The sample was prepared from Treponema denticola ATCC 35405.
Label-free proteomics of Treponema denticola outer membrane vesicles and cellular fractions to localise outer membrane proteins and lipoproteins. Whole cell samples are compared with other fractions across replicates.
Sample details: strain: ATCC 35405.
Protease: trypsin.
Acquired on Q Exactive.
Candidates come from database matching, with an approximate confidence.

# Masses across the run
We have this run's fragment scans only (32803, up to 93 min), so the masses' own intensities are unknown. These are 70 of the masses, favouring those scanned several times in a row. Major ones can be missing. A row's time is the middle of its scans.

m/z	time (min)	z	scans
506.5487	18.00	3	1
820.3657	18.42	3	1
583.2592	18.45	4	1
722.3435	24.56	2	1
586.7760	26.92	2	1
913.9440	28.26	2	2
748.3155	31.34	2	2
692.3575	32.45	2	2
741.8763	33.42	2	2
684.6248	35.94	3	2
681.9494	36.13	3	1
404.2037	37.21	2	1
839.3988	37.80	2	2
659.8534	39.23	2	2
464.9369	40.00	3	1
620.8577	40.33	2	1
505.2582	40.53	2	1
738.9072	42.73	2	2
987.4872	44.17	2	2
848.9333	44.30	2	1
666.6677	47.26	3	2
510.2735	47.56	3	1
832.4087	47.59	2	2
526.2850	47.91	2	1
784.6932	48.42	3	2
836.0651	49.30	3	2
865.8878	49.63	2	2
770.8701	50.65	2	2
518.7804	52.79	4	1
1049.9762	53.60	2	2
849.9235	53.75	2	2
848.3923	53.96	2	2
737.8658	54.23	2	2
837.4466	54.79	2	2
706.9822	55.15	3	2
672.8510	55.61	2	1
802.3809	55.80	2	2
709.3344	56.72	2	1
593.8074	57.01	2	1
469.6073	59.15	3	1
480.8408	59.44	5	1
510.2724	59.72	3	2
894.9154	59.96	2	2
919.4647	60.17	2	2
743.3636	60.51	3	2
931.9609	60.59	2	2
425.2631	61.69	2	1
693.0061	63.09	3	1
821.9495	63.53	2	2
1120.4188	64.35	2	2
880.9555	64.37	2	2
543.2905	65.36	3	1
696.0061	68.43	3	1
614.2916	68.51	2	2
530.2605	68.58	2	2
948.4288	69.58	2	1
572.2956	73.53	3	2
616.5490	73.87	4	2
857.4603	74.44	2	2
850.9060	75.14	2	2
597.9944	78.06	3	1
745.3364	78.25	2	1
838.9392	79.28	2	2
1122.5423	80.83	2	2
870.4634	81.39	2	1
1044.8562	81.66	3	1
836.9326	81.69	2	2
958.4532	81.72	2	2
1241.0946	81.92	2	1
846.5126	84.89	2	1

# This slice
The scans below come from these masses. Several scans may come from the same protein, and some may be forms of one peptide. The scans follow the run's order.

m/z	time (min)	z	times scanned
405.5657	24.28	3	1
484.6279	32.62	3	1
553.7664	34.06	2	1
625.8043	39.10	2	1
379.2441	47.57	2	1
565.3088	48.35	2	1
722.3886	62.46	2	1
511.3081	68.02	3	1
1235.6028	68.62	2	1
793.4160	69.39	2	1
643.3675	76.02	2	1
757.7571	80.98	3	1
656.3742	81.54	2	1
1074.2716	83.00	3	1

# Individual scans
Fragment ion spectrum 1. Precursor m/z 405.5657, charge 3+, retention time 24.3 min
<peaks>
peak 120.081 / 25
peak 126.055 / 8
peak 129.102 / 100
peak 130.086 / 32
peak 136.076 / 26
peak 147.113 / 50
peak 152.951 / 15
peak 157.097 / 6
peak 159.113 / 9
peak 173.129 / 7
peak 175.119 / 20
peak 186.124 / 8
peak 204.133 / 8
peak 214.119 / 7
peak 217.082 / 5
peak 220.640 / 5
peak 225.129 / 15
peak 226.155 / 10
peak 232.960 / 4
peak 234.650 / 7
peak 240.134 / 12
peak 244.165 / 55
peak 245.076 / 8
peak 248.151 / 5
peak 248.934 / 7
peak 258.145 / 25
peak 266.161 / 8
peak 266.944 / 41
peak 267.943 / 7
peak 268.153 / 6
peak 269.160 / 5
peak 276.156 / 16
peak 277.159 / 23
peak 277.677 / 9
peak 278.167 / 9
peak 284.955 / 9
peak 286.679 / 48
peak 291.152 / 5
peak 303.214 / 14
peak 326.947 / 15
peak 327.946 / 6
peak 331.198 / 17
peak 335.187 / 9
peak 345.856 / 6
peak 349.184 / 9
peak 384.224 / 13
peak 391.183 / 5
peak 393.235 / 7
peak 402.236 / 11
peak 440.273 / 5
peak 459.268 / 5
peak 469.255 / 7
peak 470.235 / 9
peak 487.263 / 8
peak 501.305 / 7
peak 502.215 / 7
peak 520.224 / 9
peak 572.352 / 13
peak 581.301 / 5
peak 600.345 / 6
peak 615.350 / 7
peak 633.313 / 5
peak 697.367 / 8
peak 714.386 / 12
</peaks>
Peak annotations: 147.113 -> y1 +K, 244.165 -> y2 +P, 331.198 -> y3 +S, 402.236 -> y4 +A, 501.305 -> y5 +V, 615.350 -> y6 +N, 487.263 -> b4, 600.345 -> b5 +I, 714.386 -> b6 +N, 129.102 -> y1-H2O, 130.086 -> y1-NH3, 226.155 -> y2-H2O, 157.097 -> y3-H2O²⁺, 384.224 -> y4-H2O, 469.255 -> b4-H2O, 470.235 -> b4-NH3, 697.367 -> b6-NH3, 349.184 -> b6-NH3²⁺, 459.268 -> a4, 572.352 -> a5, 240.134 -> int VAS-H2O, 258.145 -> int VAS
Peptide call: KRDSINVASPK, 99%

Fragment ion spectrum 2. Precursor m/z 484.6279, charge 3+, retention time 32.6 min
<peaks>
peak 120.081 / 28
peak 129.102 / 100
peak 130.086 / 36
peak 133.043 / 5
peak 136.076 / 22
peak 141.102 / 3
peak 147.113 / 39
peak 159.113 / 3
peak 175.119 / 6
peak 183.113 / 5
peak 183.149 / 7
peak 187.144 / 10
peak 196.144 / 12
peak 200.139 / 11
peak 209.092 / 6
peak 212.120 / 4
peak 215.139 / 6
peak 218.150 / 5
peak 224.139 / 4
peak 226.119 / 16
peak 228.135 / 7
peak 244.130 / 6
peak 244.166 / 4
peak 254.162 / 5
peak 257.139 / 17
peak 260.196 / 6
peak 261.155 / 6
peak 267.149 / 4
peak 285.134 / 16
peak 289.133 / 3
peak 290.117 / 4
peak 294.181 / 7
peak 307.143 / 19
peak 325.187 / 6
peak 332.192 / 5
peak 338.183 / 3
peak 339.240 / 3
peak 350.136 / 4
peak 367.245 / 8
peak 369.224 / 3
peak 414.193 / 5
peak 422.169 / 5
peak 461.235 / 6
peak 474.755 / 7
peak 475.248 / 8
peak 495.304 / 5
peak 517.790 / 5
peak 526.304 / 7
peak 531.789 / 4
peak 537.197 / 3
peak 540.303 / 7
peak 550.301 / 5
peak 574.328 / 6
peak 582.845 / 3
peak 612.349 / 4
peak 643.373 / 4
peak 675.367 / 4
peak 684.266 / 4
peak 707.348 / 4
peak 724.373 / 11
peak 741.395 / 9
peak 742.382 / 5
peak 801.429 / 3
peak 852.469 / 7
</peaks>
Peak annotations: 147.113 -> y1 +K, 260.196 -> y2 +I, 187.144 -> y3²⁺ +I, 254.162 -> b2 +RP, 367.245 -> b3 +I, 495.304 -> b4 +Q, 724.373 -> b6 +ND, 852.469 -> b7 +K, 540.303 -> b9²⁺ +NI, 129.102 -> y1-H2O, 130.086 -> y1-NH3, 175.119 -> b3-H2O²⁺, 707.348 -> b6-NH3, 474.755 -> b8-H2O²⁺, 475.248 -> b8-NH3²⁺, 531.789 -> b9-NH3²⁺
Peptide call: RPIQNDKNIIIK, 99%

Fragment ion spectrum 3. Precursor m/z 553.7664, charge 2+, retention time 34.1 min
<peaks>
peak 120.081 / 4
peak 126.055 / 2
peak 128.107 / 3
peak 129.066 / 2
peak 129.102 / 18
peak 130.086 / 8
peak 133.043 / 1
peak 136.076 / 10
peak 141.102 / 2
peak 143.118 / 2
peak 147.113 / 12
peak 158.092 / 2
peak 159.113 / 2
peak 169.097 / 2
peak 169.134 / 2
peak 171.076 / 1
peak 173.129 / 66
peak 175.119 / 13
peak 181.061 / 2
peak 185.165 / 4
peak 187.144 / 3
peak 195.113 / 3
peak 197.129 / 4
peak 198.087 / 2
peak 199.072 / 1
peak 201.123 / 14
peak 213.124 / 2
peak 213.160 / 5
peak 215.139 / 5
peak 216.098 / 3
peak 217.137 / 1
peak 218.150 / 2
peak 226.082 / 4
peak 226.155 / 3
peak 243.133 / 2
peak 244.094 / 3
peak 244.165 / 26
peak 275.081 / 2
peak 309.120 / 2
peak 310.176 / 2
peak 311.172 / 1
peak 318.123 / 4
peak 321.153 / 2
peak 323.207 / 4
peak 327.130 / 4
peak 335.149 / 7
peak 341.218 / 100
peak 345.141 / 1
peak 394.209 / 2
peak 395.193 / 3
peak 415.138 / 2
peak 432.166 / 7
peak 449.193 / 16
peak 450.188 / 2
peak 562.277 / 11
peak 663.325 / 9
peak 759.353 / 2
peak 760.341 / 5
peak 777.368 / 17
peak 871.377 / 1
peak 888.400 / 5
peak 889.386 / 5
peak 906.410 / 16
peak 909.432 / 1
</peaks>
Peak annotations: 175.119 -> y1 +R, 335.149 -> y2 +C(cam), 449.193 -> y3 +N, 562.277 -> y4 +I, 663.325 -> y5 +T, 777.368 -> y6 +N, 906.410 -> y7 +E, 201.123 -> b2 +SL, 158.092 -> y1-NH3, 318.123 -> y2-NH3, 432.166 -> y3-NH3, 759.353 -> y6-H2O, 760.341 -> y6-NH3, 888.400 -> y7-H2O, 889.386 -> y7-NH3, 173.129 -> a2, 187.144 -> int TI-CO, 197.129 -> int TI-H2O, 198.087 -> int NT-H2O, 215.139 -> int TI, 216.098 -> int NT, 226.082 -> int EN-H2O, 243.133 -> int LE, 244.094 -> int EN, 275.081 -> int NC(cam), 327.130 -> int ENT-H2O, 345.141 -> int ENT, 133.043 -> C(cam) immonium
Peptide call: SLENTINC(cam)R, 99%

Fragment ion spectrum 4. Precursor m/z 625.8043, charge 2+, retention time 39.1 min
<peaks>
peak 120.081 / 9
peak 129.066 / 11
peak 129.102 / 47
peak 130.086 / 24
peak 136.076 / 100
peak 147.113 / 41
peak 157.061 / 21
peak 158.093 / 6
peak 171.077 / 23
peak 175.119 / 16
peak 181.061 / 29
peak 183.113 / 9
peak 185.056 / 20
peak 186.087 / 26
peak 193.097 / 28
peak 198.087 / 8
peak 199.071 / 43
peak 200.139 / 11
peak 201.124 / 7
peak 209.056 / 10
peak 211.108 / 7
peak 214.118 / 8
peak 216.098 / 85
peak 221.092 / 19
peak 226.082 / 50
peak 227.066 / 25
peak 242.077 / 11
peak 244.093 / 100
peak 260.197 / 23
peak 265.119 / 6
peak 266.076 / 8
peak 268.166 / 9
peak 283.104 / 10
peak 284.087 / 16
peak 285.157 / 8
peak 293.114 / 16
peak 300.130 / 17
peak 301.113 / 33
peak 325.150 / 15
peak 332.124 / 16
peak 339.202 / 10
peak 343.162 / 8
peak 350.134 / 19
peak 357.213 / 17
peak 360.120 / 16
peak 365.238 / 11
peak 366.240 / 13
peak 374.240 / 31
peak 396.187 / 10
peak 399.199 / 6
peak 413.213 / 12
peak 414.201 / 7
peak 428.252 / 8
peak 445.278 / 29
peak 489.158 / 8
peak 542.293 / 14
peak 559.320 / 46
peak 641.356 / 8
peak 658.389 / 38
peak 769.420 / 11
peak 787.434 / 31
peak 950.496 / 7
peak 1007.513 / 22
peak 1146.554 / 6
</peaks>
Peak annotations: 147.113 -> y1 +K, 260.197 -> y2 +L, 374.240 -> y3 +N, 445.278 -> y4 +A, 559.320 -> y5 +N, 658.389 -> y6 +V, 787.434 -> y7 +E, 950.496 -> y8 +Y, 1007.513 -> y9 +G, 244.093 -> b2 +NE, 301.113 -> b3 +G, 129.102 -> y1-H2O, 130.086 -> y1-NH3, 357.213 -> y3-NH3, 428.252 -> y4-NH3, 542.293 -> y5-NH3, 641.356 -> y6-NH3, 769.420 -> y7-H2O, 226.082 -> b2-H2O, 227.066 -> b2-NH3, 283.104 -> b3-H2O, 284.087 -> b3-NH3, 216.098 -> a2, 158.093 -> int NA-CO, 186.087 -> int NA, 193.097 -> int GY-CO, 214.118 -> int VN, 221.092 -> int GY, 265.119 -> int YE-CO, 285.157 -> int VNA, 293.114 -> int YE, 300.130 -> int NAN, 325.150 -> int EVN-H2O, 332.124 -> int EGY-H2O, 343.162 -> int EVN, 350.134 -> int EGY, 399.199 -> int VNAN, 413.213 -> int NANL, 414.201 -> int EVNA, 136.076 -> Y immonium
Peptide call: NEGYEVNANLK, 99%

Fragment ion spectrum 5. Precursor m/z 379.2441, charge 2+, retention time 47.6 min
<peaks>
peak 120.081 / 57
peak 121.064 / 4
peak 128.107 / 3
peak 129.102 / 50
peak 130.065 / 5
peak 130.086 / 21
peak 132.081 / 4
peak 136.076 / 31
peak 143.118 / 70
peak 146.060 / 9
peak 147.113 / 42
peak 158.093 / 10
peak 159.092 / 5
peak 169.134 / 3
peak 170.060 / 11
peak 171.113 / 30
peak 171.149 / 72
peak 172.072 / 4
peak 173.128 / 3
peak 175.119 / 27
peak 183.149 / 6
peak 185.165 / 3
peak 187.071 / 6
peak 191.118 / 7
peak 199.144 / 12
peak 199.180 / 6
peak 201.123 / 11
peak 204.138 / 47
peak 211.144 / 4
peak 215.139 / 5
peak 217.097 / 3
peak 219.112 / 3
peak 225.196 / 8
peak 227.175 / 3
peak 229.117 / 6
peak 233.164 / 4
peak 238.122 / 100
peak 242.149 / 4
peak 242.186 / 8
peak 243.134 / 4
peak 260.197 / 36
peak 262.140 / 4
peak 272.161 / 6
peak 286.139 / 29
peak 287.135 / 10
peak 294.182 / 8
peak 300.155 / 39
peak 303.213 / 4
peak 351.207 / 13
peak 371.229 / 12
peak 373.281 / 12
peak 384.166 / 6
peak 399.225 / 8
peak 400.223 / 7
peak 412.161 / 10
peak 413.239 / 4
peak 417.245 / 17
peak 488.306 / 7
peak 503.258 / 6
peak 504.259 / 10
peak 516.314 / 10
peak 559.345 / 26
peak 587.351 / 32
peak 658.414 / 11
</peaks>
Peak annotations: 147.113 -> y1 +K, 260.197 -> y2 +L, 373.281 -> y3 +I, 488.306 -> y4 +D, 559.345 -> y5 +A, 658.414 -> y6 +V, 199.144 -> b2 +VV, 129.102 -> y1-H2O, 130.086 -> y1-NH3, 171.149 -> a2, 242.186 -> a3, 286.139 -> int VAD, 300.155 -> int ADI, 399.225 -> int VADI, 413.239 -> int ADIL
Peptide call: VVADILK, 99%

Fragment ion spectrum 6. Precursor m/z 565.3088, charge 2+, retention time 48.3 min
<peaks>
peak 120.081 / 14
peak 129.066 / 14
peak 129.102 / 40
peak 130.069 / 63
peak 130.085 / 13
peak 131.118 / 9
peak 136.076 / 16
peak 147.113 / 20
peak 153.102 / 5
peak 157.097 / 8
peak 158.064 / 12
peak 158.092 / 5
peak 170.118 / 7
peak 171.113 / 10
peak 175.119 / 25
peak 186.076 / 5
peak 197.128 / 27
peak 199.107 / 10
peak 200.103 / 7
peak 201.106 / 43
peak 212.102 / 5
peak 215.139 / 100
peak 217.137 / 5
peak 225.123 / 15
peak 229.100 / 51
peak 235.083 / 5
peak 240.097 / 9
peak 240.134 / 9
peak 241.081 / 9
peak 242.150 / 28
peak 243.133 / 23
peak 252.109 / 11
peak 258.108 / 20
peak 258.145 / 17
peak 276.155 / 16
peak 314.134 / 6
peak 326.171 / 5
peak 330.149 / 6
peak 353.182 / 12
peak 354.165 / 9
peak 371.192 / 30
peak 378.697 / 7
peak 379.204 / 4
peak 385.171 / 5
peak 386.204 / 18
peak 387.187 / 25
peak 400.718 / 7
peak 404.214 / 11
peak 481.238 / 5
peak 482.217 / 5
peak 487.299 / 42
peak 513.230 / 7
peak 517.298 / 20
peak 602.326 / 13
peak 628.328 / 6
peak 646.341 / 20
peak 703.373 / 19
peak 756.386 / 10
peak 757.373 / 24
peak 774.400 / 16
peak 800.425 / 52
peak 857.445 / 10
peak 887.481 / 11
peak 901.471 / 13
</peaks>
Peak annotations: 147.113 -> y1 +K, 276.155 -> y2 +E, 404.214 -> y3 +Q, 517.298 -> y4 +L, 646.341 -> y5 +E, 774.400 -> y6 +Q, 887.481 -> y7 +I, 243.133 -> b2 +EI, 129.102 -> y1-H2O, 130.085 -> y1-NH3, 258.145 -> y2-H2O, 386.204 -> y3-H2O, 387.187 -> y3-NH3, 628.328 -> y5-H2O, 756.386 -> y6-H2O, 757.373 -> y6-NH3, 378.697 -> y6-H2O²⁺, 225.123 -> b2-H2O, 215.139 -> a2, 353.182 -> int IQE-H2O, 371.192 -> int IQE
Peptide call: EIIQELQEK, 99%

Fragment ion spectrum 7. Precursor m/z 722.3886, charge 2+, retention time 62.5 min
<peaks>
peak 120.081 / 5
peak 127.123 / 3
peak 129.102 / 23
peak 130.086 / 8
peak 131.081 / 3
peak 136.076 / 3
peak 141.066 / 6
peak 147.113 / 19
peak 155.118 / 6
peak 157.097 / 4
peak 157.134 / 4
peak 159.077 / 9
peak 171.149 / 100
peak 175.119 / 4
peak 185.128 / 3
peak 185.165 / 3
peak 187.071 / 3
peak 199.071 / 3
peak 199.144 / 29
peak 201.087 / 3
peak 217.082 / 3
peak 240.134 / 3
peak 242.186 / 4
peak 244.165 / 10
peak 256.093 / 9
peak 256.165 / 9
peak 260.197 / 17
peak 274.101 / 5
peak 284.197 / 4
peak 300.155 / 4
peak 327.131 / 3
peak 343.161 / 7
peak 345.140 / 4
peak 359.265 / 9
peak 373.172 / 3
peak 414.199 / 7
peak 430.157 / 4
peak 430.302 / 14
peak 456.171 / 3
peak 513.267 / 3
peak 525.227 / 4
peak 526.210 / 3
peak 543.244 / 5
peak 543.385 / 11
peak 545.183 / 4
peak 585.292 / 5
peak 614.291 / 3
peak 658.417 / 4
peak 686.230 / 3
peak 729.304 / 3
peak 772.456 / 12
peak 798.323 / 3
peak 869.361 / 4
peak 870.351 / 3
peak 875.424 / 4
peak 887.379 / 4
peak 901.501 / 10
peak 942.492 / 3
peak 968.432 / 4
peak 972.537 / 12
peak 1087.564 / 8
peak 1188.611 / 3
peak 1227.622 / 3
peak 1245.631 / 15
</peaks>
Peak annotations: 147.113 -> y1 +K, 260.197 -> y2 +L, 359.265 -> y3 +V, 430.302 -> y4 +A, 543.385 -> y5 +L, 658.417 -> y6 +D, 772.456 -> y7 +N, 901.501 -> y8 +E, 972.537 -> y9 +A, 1087.564 -> y10 +D, 1188.611 -> y11 +T, 1245.631 -> y12 +G, 199.144 -> b2 +VV, 256.165 -> b3 +G, 129.102 -> y1-H2O, 130.086 -> y1-NH3, 242.186 -> y2-H2O, 1227.622 -> y12-H2O, 171.149 -> a2, 131.081 -> int GT-CO, 141.066 -> int GT-H2O, 157.097 -> int VG, 157.134 -> int LA-CO, 159.077 -> int GT, 185.128 -> int LA, 187.071 -> int DA, 199.071 -> int TD-H2O, 201.087 -> int AE, 217.082 -> int TD, 284.197 -> int LAV, 300.155 -> int DLA, 343.161 -> int NDL, 345.140 -> int GTDA, 373.172 -> int VGTD, 414.199 -> int NDLA, 430.157 -> int DAEN
Peptide call: VVGTDAENDLAVLK, 99%

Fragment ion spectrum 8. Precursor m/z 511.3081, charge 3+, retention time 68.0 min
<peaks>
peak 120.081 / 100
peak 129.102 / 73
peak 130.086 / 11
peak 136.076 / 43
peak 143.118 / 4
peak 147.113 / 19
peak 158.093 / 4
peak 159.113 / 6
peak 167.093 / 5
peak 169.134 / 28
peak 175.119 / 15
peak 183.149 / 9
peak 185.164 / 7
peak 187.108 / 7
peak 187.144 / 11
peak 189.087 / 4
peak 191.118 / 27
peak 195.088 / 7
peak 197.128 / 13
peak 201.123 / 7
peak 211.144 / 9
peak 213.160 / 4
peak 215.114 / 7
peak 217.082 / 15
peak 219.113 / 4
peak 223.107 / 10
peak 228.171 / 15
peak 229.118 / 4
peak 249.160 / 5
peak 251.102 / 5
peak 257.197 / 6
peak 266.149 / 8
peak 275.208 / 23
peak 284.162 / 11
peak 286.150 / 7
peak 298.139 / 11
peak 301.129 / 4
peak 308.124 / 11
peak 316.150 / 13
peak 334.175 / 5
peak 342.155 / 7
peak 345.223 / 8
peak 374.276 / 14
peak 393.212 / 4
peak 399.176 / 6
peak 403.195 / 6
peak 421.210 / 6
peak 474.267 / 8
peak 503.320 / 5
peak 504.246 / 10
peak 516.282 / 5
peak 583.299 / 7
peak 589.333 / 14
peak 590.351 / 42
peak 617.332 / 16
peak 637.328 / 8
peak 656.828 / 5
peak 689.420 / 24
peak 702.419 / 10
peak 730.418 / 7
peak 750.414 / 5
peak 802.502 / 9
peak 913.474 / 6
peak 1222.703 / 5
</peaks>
Peak annotations: 147.113 -> y1 +K, 275.208 -> y2 +K, 374.276 -> y3 +V, 503.320 -> y4 +E, 590.351 -> y5 +S, 689.420 -> y6 +V, 802.502 -> y7 +L, 1222.703 -> y11, 211.144 -> b2 +LP, 617.332 -> b6, 730.418 -> b7 +L, 129.102 -> y1-H2O, 130.086 -> y1-NH3, 257.197 -> y2-H2O, 183.149 -> a2, 589.333 -> a6, 702.419 -> a7, 266.149 -> int PVS-H2O, 284.162 -> int PVS, 298.139 -> int VSE-H2O, 308.124 -> int SYG, 316.150 -> int VSE, 334.175 -> int YGL, 421.210 -> int SYGL, 504.246 -> int PVSYG, 136.076 -> Y immonium
Peptide call: LPVSYGLLVSEVKK, 99%

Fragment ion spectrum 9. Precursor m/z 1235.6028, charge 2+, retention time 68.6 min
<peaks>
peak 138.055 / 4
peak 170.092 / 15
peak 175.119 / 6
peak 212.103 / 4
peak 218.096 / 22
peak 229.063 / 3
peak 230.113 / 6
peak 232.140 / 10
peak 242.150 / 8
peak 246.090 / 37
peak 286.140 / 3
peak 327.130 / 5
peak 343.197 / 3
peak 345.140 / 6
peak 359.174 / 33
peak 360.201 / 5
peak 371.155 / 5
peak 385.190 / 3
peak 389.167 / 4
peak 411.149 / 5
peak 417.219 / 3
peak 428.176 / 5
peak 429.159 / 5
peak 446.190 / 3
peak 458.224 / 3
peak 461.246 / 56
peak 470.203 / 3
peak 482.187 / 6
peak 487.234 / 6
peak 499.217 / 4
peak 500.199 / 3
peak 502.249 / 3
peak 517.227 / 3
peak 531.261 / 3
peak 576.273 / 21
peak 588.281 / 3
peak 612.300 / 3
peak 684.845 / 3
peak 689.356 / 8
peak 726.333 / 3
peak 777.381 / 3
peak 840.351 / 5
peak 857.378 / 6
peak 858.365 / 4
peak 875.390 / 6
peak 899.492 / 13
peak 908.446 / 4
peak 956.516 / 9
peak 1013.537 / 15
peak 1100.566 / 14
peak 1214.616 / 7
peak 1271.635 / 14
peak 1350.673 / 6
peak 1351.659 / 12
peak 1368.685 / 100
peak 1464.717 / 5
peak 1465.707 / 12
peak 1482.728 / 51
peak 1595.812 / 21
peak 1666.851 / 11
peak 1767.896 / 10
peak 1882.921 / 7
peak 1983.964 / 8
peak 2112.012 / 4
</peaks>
Peak annotations: 175.119 -> y1 +R, 232.140 -> y2 +G, 360.201 -> y3 +Q, 461.246 -> y4 +T, 576.273 -> y5 +D, 689.356 -> y6 +L, 899.492 -> y8 +PL, 956.516 -> y9 +G, 1013.537 -> y10 +G, 1100.566 -> y11 +S, 1214.616 -> y12 +N, 1271.635 -> y13 +G, 1368.685 -> y14 +P, 684.845 -> y14²⁺, 1482.728 -> y15 +N, 1595.812 -> y16 +I, 1666.851 -> y17 +A, 1767.896 -> y18 +T, 1882.921 -> y19 +D, 1983.964 -> y20 +T, 2112.012 -> y21 +Q, 246.090 -> b2 +NM, 359.174 -> b3 +I, 487.234 -> b4 +Q, 588.281 -> b5 +T, 875.390 -> b8 +DTA, 1350.673 -> y14-H2O, 1351.659 -> y14-NH3, 1464.717 -> y15-H2O, 1465.707 -> y15-NH3, 229.063 -> b2-NH3, 470.203 -> b4-NH3, 857.378 -> b8-H2O, 858.365 -> b8-NH3, 218.096 -> a2, 212.103 -> int NP, 230.113 -> int QT, 242.150 -> int IQ, 327.130 -> int QTD-H2O, 343.197 -> int IQT, 345.140 -> int QTD, 389.167 -> int TDTA, 446.190 -> int QTDT, 458.224 -> int IQTD
Peptide call: NMIQTDTAINPGNSGGPLLDTQGR, 99%

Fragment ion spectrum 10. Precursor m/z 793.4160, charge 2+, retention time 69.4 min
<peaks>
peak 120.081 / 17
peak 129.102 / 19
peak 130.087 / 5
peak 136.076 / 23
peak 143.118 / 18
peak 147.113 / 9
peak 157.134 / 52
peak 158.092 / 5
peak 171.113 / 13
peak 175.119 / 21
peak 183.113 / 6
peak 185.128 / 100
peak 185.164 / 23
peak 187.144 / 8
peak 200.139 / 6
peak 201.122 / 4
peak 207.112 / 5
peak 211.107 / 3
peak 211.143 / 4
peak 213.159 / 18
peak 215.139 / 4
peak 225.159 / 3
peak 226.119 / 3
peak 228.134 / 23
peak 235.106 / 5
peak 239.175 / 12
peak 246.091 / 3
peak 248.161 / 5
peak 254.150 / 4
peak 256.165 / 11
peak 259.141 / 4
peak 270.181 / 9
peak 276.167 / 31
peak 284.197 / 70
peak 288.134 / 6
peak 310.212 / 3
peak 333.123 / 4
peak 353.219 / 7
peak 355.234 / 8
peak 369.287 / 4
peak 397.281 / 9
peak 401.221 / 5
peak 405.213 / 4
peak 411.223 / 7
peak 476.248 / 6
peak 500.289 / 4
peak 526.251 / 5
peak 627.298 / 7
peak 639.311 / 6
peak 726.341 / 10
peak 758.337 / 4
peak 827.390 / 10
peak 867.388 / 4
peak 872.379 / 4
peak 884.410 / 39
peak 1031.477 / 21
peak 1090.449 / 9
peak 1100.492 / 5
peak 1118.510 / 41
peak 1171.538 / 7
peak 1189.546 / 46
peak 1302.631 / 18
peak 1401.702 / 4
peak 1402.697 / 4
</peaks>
Peak annotations: 175.119 -> y1 +R, 276.167 -> y2 +T, 405.213 -> y3 +E, 476.248 -> y4 +A, 639.311 -> y5 +Y, 726.341 -> y6 +S, 827.390 -> y7 +T, 884.410 -> y8 +G, 1031.477 -> y9 +F, 1118.510 -> y10 +S, 1189.546 -> y11 +A, 1302.631 -> y12 +I, 1401.702 -> y13 +V, 185.128 -> b2 +AI, 284.197 -> b3 +V, 397.281 -> b4 +I, 158.092 -> y1-NH3, 259.141 -> y2-NH3, 867.388 -> y8-NH3, 1100.492 -> y10-H2O, 1171.538 -> y11-H2O, 157.134 -> a2, 369.287 -> a4, 185.164 -> int IV-CO, 207.112 -> int SF-CO, 213.159 -> int IV, 235.106 -> int SF, 120.081 -> F immonium, 136.076 -> Y immonium, 1402.697 -> y13+i
Peptide call: AIVIASFGTSYAETR, 99%

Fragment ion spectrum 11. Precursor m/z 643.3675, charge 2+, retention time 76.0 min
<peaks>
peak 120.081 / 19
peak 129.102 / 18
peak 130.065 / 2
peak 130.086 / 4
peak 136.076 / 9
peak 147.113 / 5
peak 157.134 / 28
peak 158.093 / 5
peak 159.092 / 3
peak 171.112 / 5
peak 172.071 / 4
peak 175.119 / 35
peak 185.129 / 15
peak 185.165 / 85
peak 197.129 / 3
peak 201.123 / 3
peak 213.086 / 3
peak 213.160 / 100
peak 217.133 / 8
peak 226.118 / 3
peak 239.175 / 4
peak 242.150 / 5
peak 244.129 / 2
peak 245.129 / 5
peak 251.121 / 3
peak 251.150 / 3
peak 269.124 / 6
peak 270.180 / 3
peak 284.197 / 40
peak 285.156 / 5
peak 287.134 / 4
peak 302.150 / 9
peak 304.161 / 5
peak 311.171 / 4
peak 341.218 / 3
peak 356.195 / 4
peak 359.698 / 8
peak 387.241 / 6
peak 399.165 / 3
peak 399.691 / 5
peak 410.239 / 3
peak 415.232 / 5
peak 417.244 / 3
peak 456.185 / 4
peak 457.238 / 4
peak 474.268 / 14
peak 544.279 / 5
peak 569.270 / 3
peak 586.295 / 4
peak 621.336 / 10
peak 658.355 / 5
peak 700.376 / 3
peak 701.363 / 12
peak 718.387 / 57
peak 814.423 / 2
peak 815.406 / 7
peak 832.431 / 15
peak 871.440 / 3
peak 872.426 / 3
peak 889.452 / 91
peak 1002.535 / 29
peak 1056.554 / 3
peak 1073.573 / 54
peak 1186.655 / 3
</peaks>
Peak annotations: 175.119 -> y1 +R, 304.161 -> y2 +E, 417.244 -> y3 +L, 474.268 -> y4 +G, 621.336 -> y5 +F, 718.387 -> y6 +P, 359.698 -> y6²⁺, 832.431 -> y7 +N, 889.452 -> y8 +G, 1002.535 -> y9 +I, 1073.573 -> y10 +A, 1186.655 -> y11 +L, 213.160 -> b2 +VL, 284.197 -> b3 +A, 158.093 -> y1-NH3, 287.134 -> y2-NH3, 457.238 -> y4-NH3, 700.376 -> y6-H2O, 701.363 -> y6-NH3, 814.423 -> y7-H2O, 815.406 -> y7-NH3, 871.440 -> y8-H2O, 872.426 -> y8-NH3, 1056.554 -> y10-NH3, 185.165 -> a2, 157.134 -> int LA-CO, 171.112 -> int IG, 172.071 -> int GN, 185.129 -> int LA, 217.133 -> int PF-CO, 242.150 -> int AIG, 245.129 -> int PF, 269.124 -> int GNP, 285.156 -> int IGN, 302.150 -> int PFG, 356.195 -> int AIGN, 415.232 -> int PFGL, 544.279 -> int PFGLE, 120.081 -> F immonium
Peptide call: VLAIGNPFGLER, 99%

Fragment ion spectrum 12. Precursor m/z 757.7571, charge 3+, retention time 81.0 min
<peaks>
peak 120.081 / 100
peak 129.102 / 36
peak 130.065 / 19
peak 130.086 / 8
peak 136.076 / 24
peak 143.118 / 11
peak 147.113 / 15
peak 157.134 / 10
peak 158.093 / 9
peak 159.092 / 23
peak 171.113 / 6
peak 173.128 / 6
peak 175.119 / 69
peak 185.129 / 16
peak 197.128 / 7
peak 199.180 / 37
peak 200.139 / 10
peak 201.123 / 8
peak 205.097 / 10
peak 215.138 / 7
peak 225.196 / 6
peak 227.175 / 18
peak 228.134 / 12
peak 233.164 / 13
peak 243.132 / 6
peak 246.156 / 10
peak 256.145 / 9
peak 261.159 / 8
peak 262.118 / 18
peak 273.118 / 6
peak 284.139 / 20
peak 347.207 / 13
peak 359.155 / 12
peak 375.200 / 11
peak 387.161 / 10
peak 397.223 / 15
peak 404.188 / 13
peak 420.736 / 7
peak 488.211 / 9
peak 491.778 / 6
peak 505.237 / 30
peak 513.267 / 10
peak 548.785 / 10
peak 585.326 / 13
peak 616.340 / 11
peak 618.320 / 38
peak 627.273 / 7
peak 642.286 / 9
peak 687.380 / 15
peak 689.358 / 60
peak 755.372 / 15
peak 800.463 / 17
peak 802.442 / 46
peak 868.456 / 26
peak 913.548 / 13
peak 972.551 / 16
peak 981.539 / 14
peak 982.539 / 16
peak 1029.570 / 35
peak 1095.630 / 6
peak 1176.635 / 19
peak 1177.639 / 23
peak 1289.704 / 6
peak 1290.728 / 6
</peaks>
Peak annotations: no assignments
Peptide call: no reliable match
Several fragments fit a peptide of similar m/z: NSVEKEAALTAFVLIALQEAR, charge 3, m/z 758.42; its peaks: 175.119 -> y1, 246.156 -> y2, 375.200 -> y3, 616.340 -> y5, 687.380 -> y6, 800.463 -> y7, 913.548 -> y8

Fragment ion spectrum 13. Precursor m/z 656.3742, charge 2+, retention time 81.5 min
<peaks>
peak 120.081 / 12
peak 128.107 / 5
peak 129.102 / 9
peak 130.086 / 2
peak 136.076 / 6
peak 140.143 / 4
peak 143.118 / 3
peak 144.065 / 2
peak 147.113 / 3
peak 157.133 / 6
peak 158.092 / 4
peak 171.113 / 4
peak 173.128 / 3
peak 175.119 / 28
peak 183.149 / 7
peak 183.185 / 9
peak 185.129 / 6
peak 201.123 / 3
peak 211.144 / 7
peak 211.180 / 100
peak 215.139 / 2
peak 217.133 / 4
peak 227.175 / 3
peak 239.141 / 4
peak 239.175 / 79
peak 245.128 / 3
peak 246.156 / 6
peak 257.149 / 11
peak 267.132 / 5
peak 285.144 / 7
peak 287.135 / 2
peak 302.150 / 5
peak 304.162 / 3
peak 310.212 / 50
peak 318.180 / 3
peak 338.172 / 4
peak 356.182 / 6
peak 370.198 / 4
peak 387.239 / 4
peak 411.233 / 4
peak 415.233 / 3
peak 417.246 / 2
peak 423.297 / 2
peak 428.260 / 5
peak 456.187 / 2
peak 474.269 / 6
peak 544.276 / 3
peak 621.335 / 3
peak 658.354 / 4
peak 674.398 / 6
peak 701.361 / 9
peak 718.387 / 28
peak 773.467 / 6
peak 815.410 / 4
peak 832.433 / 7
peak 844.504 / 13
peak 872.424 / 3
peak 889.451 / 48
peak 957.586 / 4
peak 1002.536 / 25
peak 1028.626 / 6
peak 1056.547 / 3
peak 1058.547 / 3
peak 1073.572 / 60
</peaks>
Against scan 11, this peptide measures about 26.01 Da heavier. Recurring here: that scan's y3, y4, y5, y6, y7, y8, y9 and y10. Moved by the same mass: scan 11's b2 to 239.175, b3 to 310.212.
Peak annotations: 175.119 -> y1 +R, 304.162 -> y2 +E, 417.246 -> y3 +L, 474.269 -> y4 +G, 621.335 -> y5 +F, 718.387 -> y6 +P, 832.433 -> y7 +N, 889.451 -> y8 +G, 1002.536 -> y9 +I, 1073.572 -> y10 +A, 239.175 -> b2 +(+26)-VL, 310.212 -> b3 +A, 423.297 -> b4 +I, 158.092 -> y1-NH3, 287.135 -> y2-NH3, 701.361 -> y6-NH3, 815.410 -> y7-NH3, 872.424 -> y8-NH3, 1056.547 -> y10-NH3, 211.180 -> a2, 143.118 -> int IG-CO, 157.133 -> int LA-CO, 171.113 -> int IG, 185.129 -> int LA, 217.133 -> int PF-CO, 245.128 -> int PF, 302.150 -> int PFG, 318.180 -> int FGL, 415.233 -> int PFGL, 544.276 -> int PFGLE, 120.081 -> F immonium
Peptide call: (+26)-VLAIGNPFGLER, 80%

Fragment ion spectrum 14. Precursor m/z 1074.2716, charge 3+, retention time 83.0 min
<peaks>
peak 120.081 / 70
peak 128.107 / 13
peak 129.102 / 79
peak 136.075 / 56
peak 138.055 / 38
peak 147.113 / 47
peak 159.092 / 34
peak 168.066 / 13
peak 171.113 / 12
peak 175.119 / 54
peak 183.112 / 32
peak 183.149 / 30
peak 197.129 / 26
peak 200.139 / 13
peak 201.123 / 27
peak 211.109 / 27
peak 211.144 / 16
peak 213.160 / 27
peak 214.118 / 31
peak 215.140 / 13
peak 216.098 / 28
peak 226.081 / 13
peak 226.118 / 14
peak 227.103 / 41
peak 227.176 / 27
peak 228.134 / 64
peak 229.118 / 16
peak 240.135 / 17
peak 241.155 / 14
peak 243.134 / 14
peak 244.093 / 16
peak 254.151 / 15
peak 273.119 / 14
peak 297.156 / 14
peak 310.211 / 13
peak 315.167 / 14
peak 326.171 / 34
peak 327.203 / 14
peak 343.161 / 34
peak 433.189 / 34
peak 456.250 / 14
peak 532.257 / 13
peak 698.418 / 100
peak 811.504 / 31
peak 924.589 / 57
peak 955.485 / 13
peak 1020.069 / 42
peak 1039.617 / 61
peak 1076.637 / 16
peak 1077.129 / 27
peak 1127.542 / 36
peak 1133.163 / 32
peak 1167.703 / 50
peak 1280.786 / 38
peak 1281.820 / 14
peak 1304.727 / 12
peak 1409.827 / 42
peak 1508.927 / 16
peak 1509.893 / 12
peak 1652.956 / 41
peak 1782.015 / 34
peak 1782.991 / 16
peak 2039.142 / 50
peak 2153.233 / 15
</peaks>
Peak annotations: 175.119 -> y1 +R, 698.418 -> y6, 811.504 -> y7 +L, 924.589 -> y8 +I, 1039.617 -> y9 +D, 1167.703 -> y10 +K, 1280.786 -> y11 +L, 1409.827 -> y12 +E, 1508.927 -> y13 +V, 1652.956 -> y15 +GS, 1782.015 -> y16 +E, 2039.142 -> y19 +GTV, 1020.069 -> y19²⁺, 1133.163 -> y21²⁺ +LI, 228.134 -> b2 +LN, 315.167 -> b3 +S, 955.485 -> b9, 211.109 -> b2-NH3, 297.156 -> b3-H2O, 200.139 -> a2, 171.113 -> int GL, 183.112 -> int TV-H2O, 183.149 -> int LP-CO, 201.123 -> int TV, 211.144 -> int LP, 213.160 -> int VL, 214.118 -> int NV, 215.140 -> int LE-CO, 216.098 -> int SQ, 226.081 -> int EN-H2O, 227.176 -> int LI, 229.118 -> int VE, 243.134 -> int LE, 244.093 -> int EN, 273.119 -> int SQG, 327.203 -> int NVL, 343.161 -> int ENV
Peptide call: LNSQGLENVLIGTVEGSVELKDILPILAER at M+1, 98%

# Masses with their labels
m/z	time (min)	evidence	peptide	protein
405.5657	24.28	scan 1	KRDSINVASPK	cbiK
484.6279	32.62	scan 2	RPIQNDKNIIIK	htrA-1
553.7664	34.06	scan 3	SLENTINC(cam)R	cbiK
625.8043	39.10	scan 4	NEGYEVNANLK	cbiK
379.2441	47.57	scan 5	VVADILK	htrA-1
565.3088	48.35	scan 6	EIIQELQEK	cbiK
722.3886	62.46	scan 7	VVGTDAENDLAVLK	htrA-1
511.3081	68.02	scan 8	LPVSYGLLVSEVKK	htrA-1
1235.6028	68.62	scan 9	NMIQTDTAINPGNSGGPLLDTQGR	htrA-1
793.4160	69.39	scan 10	AIVIASFGTSYAETR	cbiK
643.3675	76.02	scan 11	VLAIGNPFGLER	htrA-1
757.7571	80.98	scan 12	unlabelled	-
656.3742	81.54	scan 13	(+26)-VLAIGNPFGLER (uncertain)	htrA-1, if the peptide is right
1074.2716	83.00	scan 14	LNSQGLENVLIGTVEGSVELKDILPILAER at M+1	cbiK

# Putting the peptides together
- Scans 1, 3, 4, 6, 10 and 14: 6 peptides of Cobalt chelatase (cbiK, Q73JB9). These scans cover residues 4-18, 53-72, 151-180, 216-226 and 241-249 of its 251 residues.
- Scans 2, 5, 7, 8, 9 and 11: 6 peptides of Trypsin domain/PDZ domain protein (htrA-1, Q73L99). These scans cover residues 171-184, 210-221, 233-268, 298-304 and 330-343 of its 425 residues. Scan 13 may belong here too.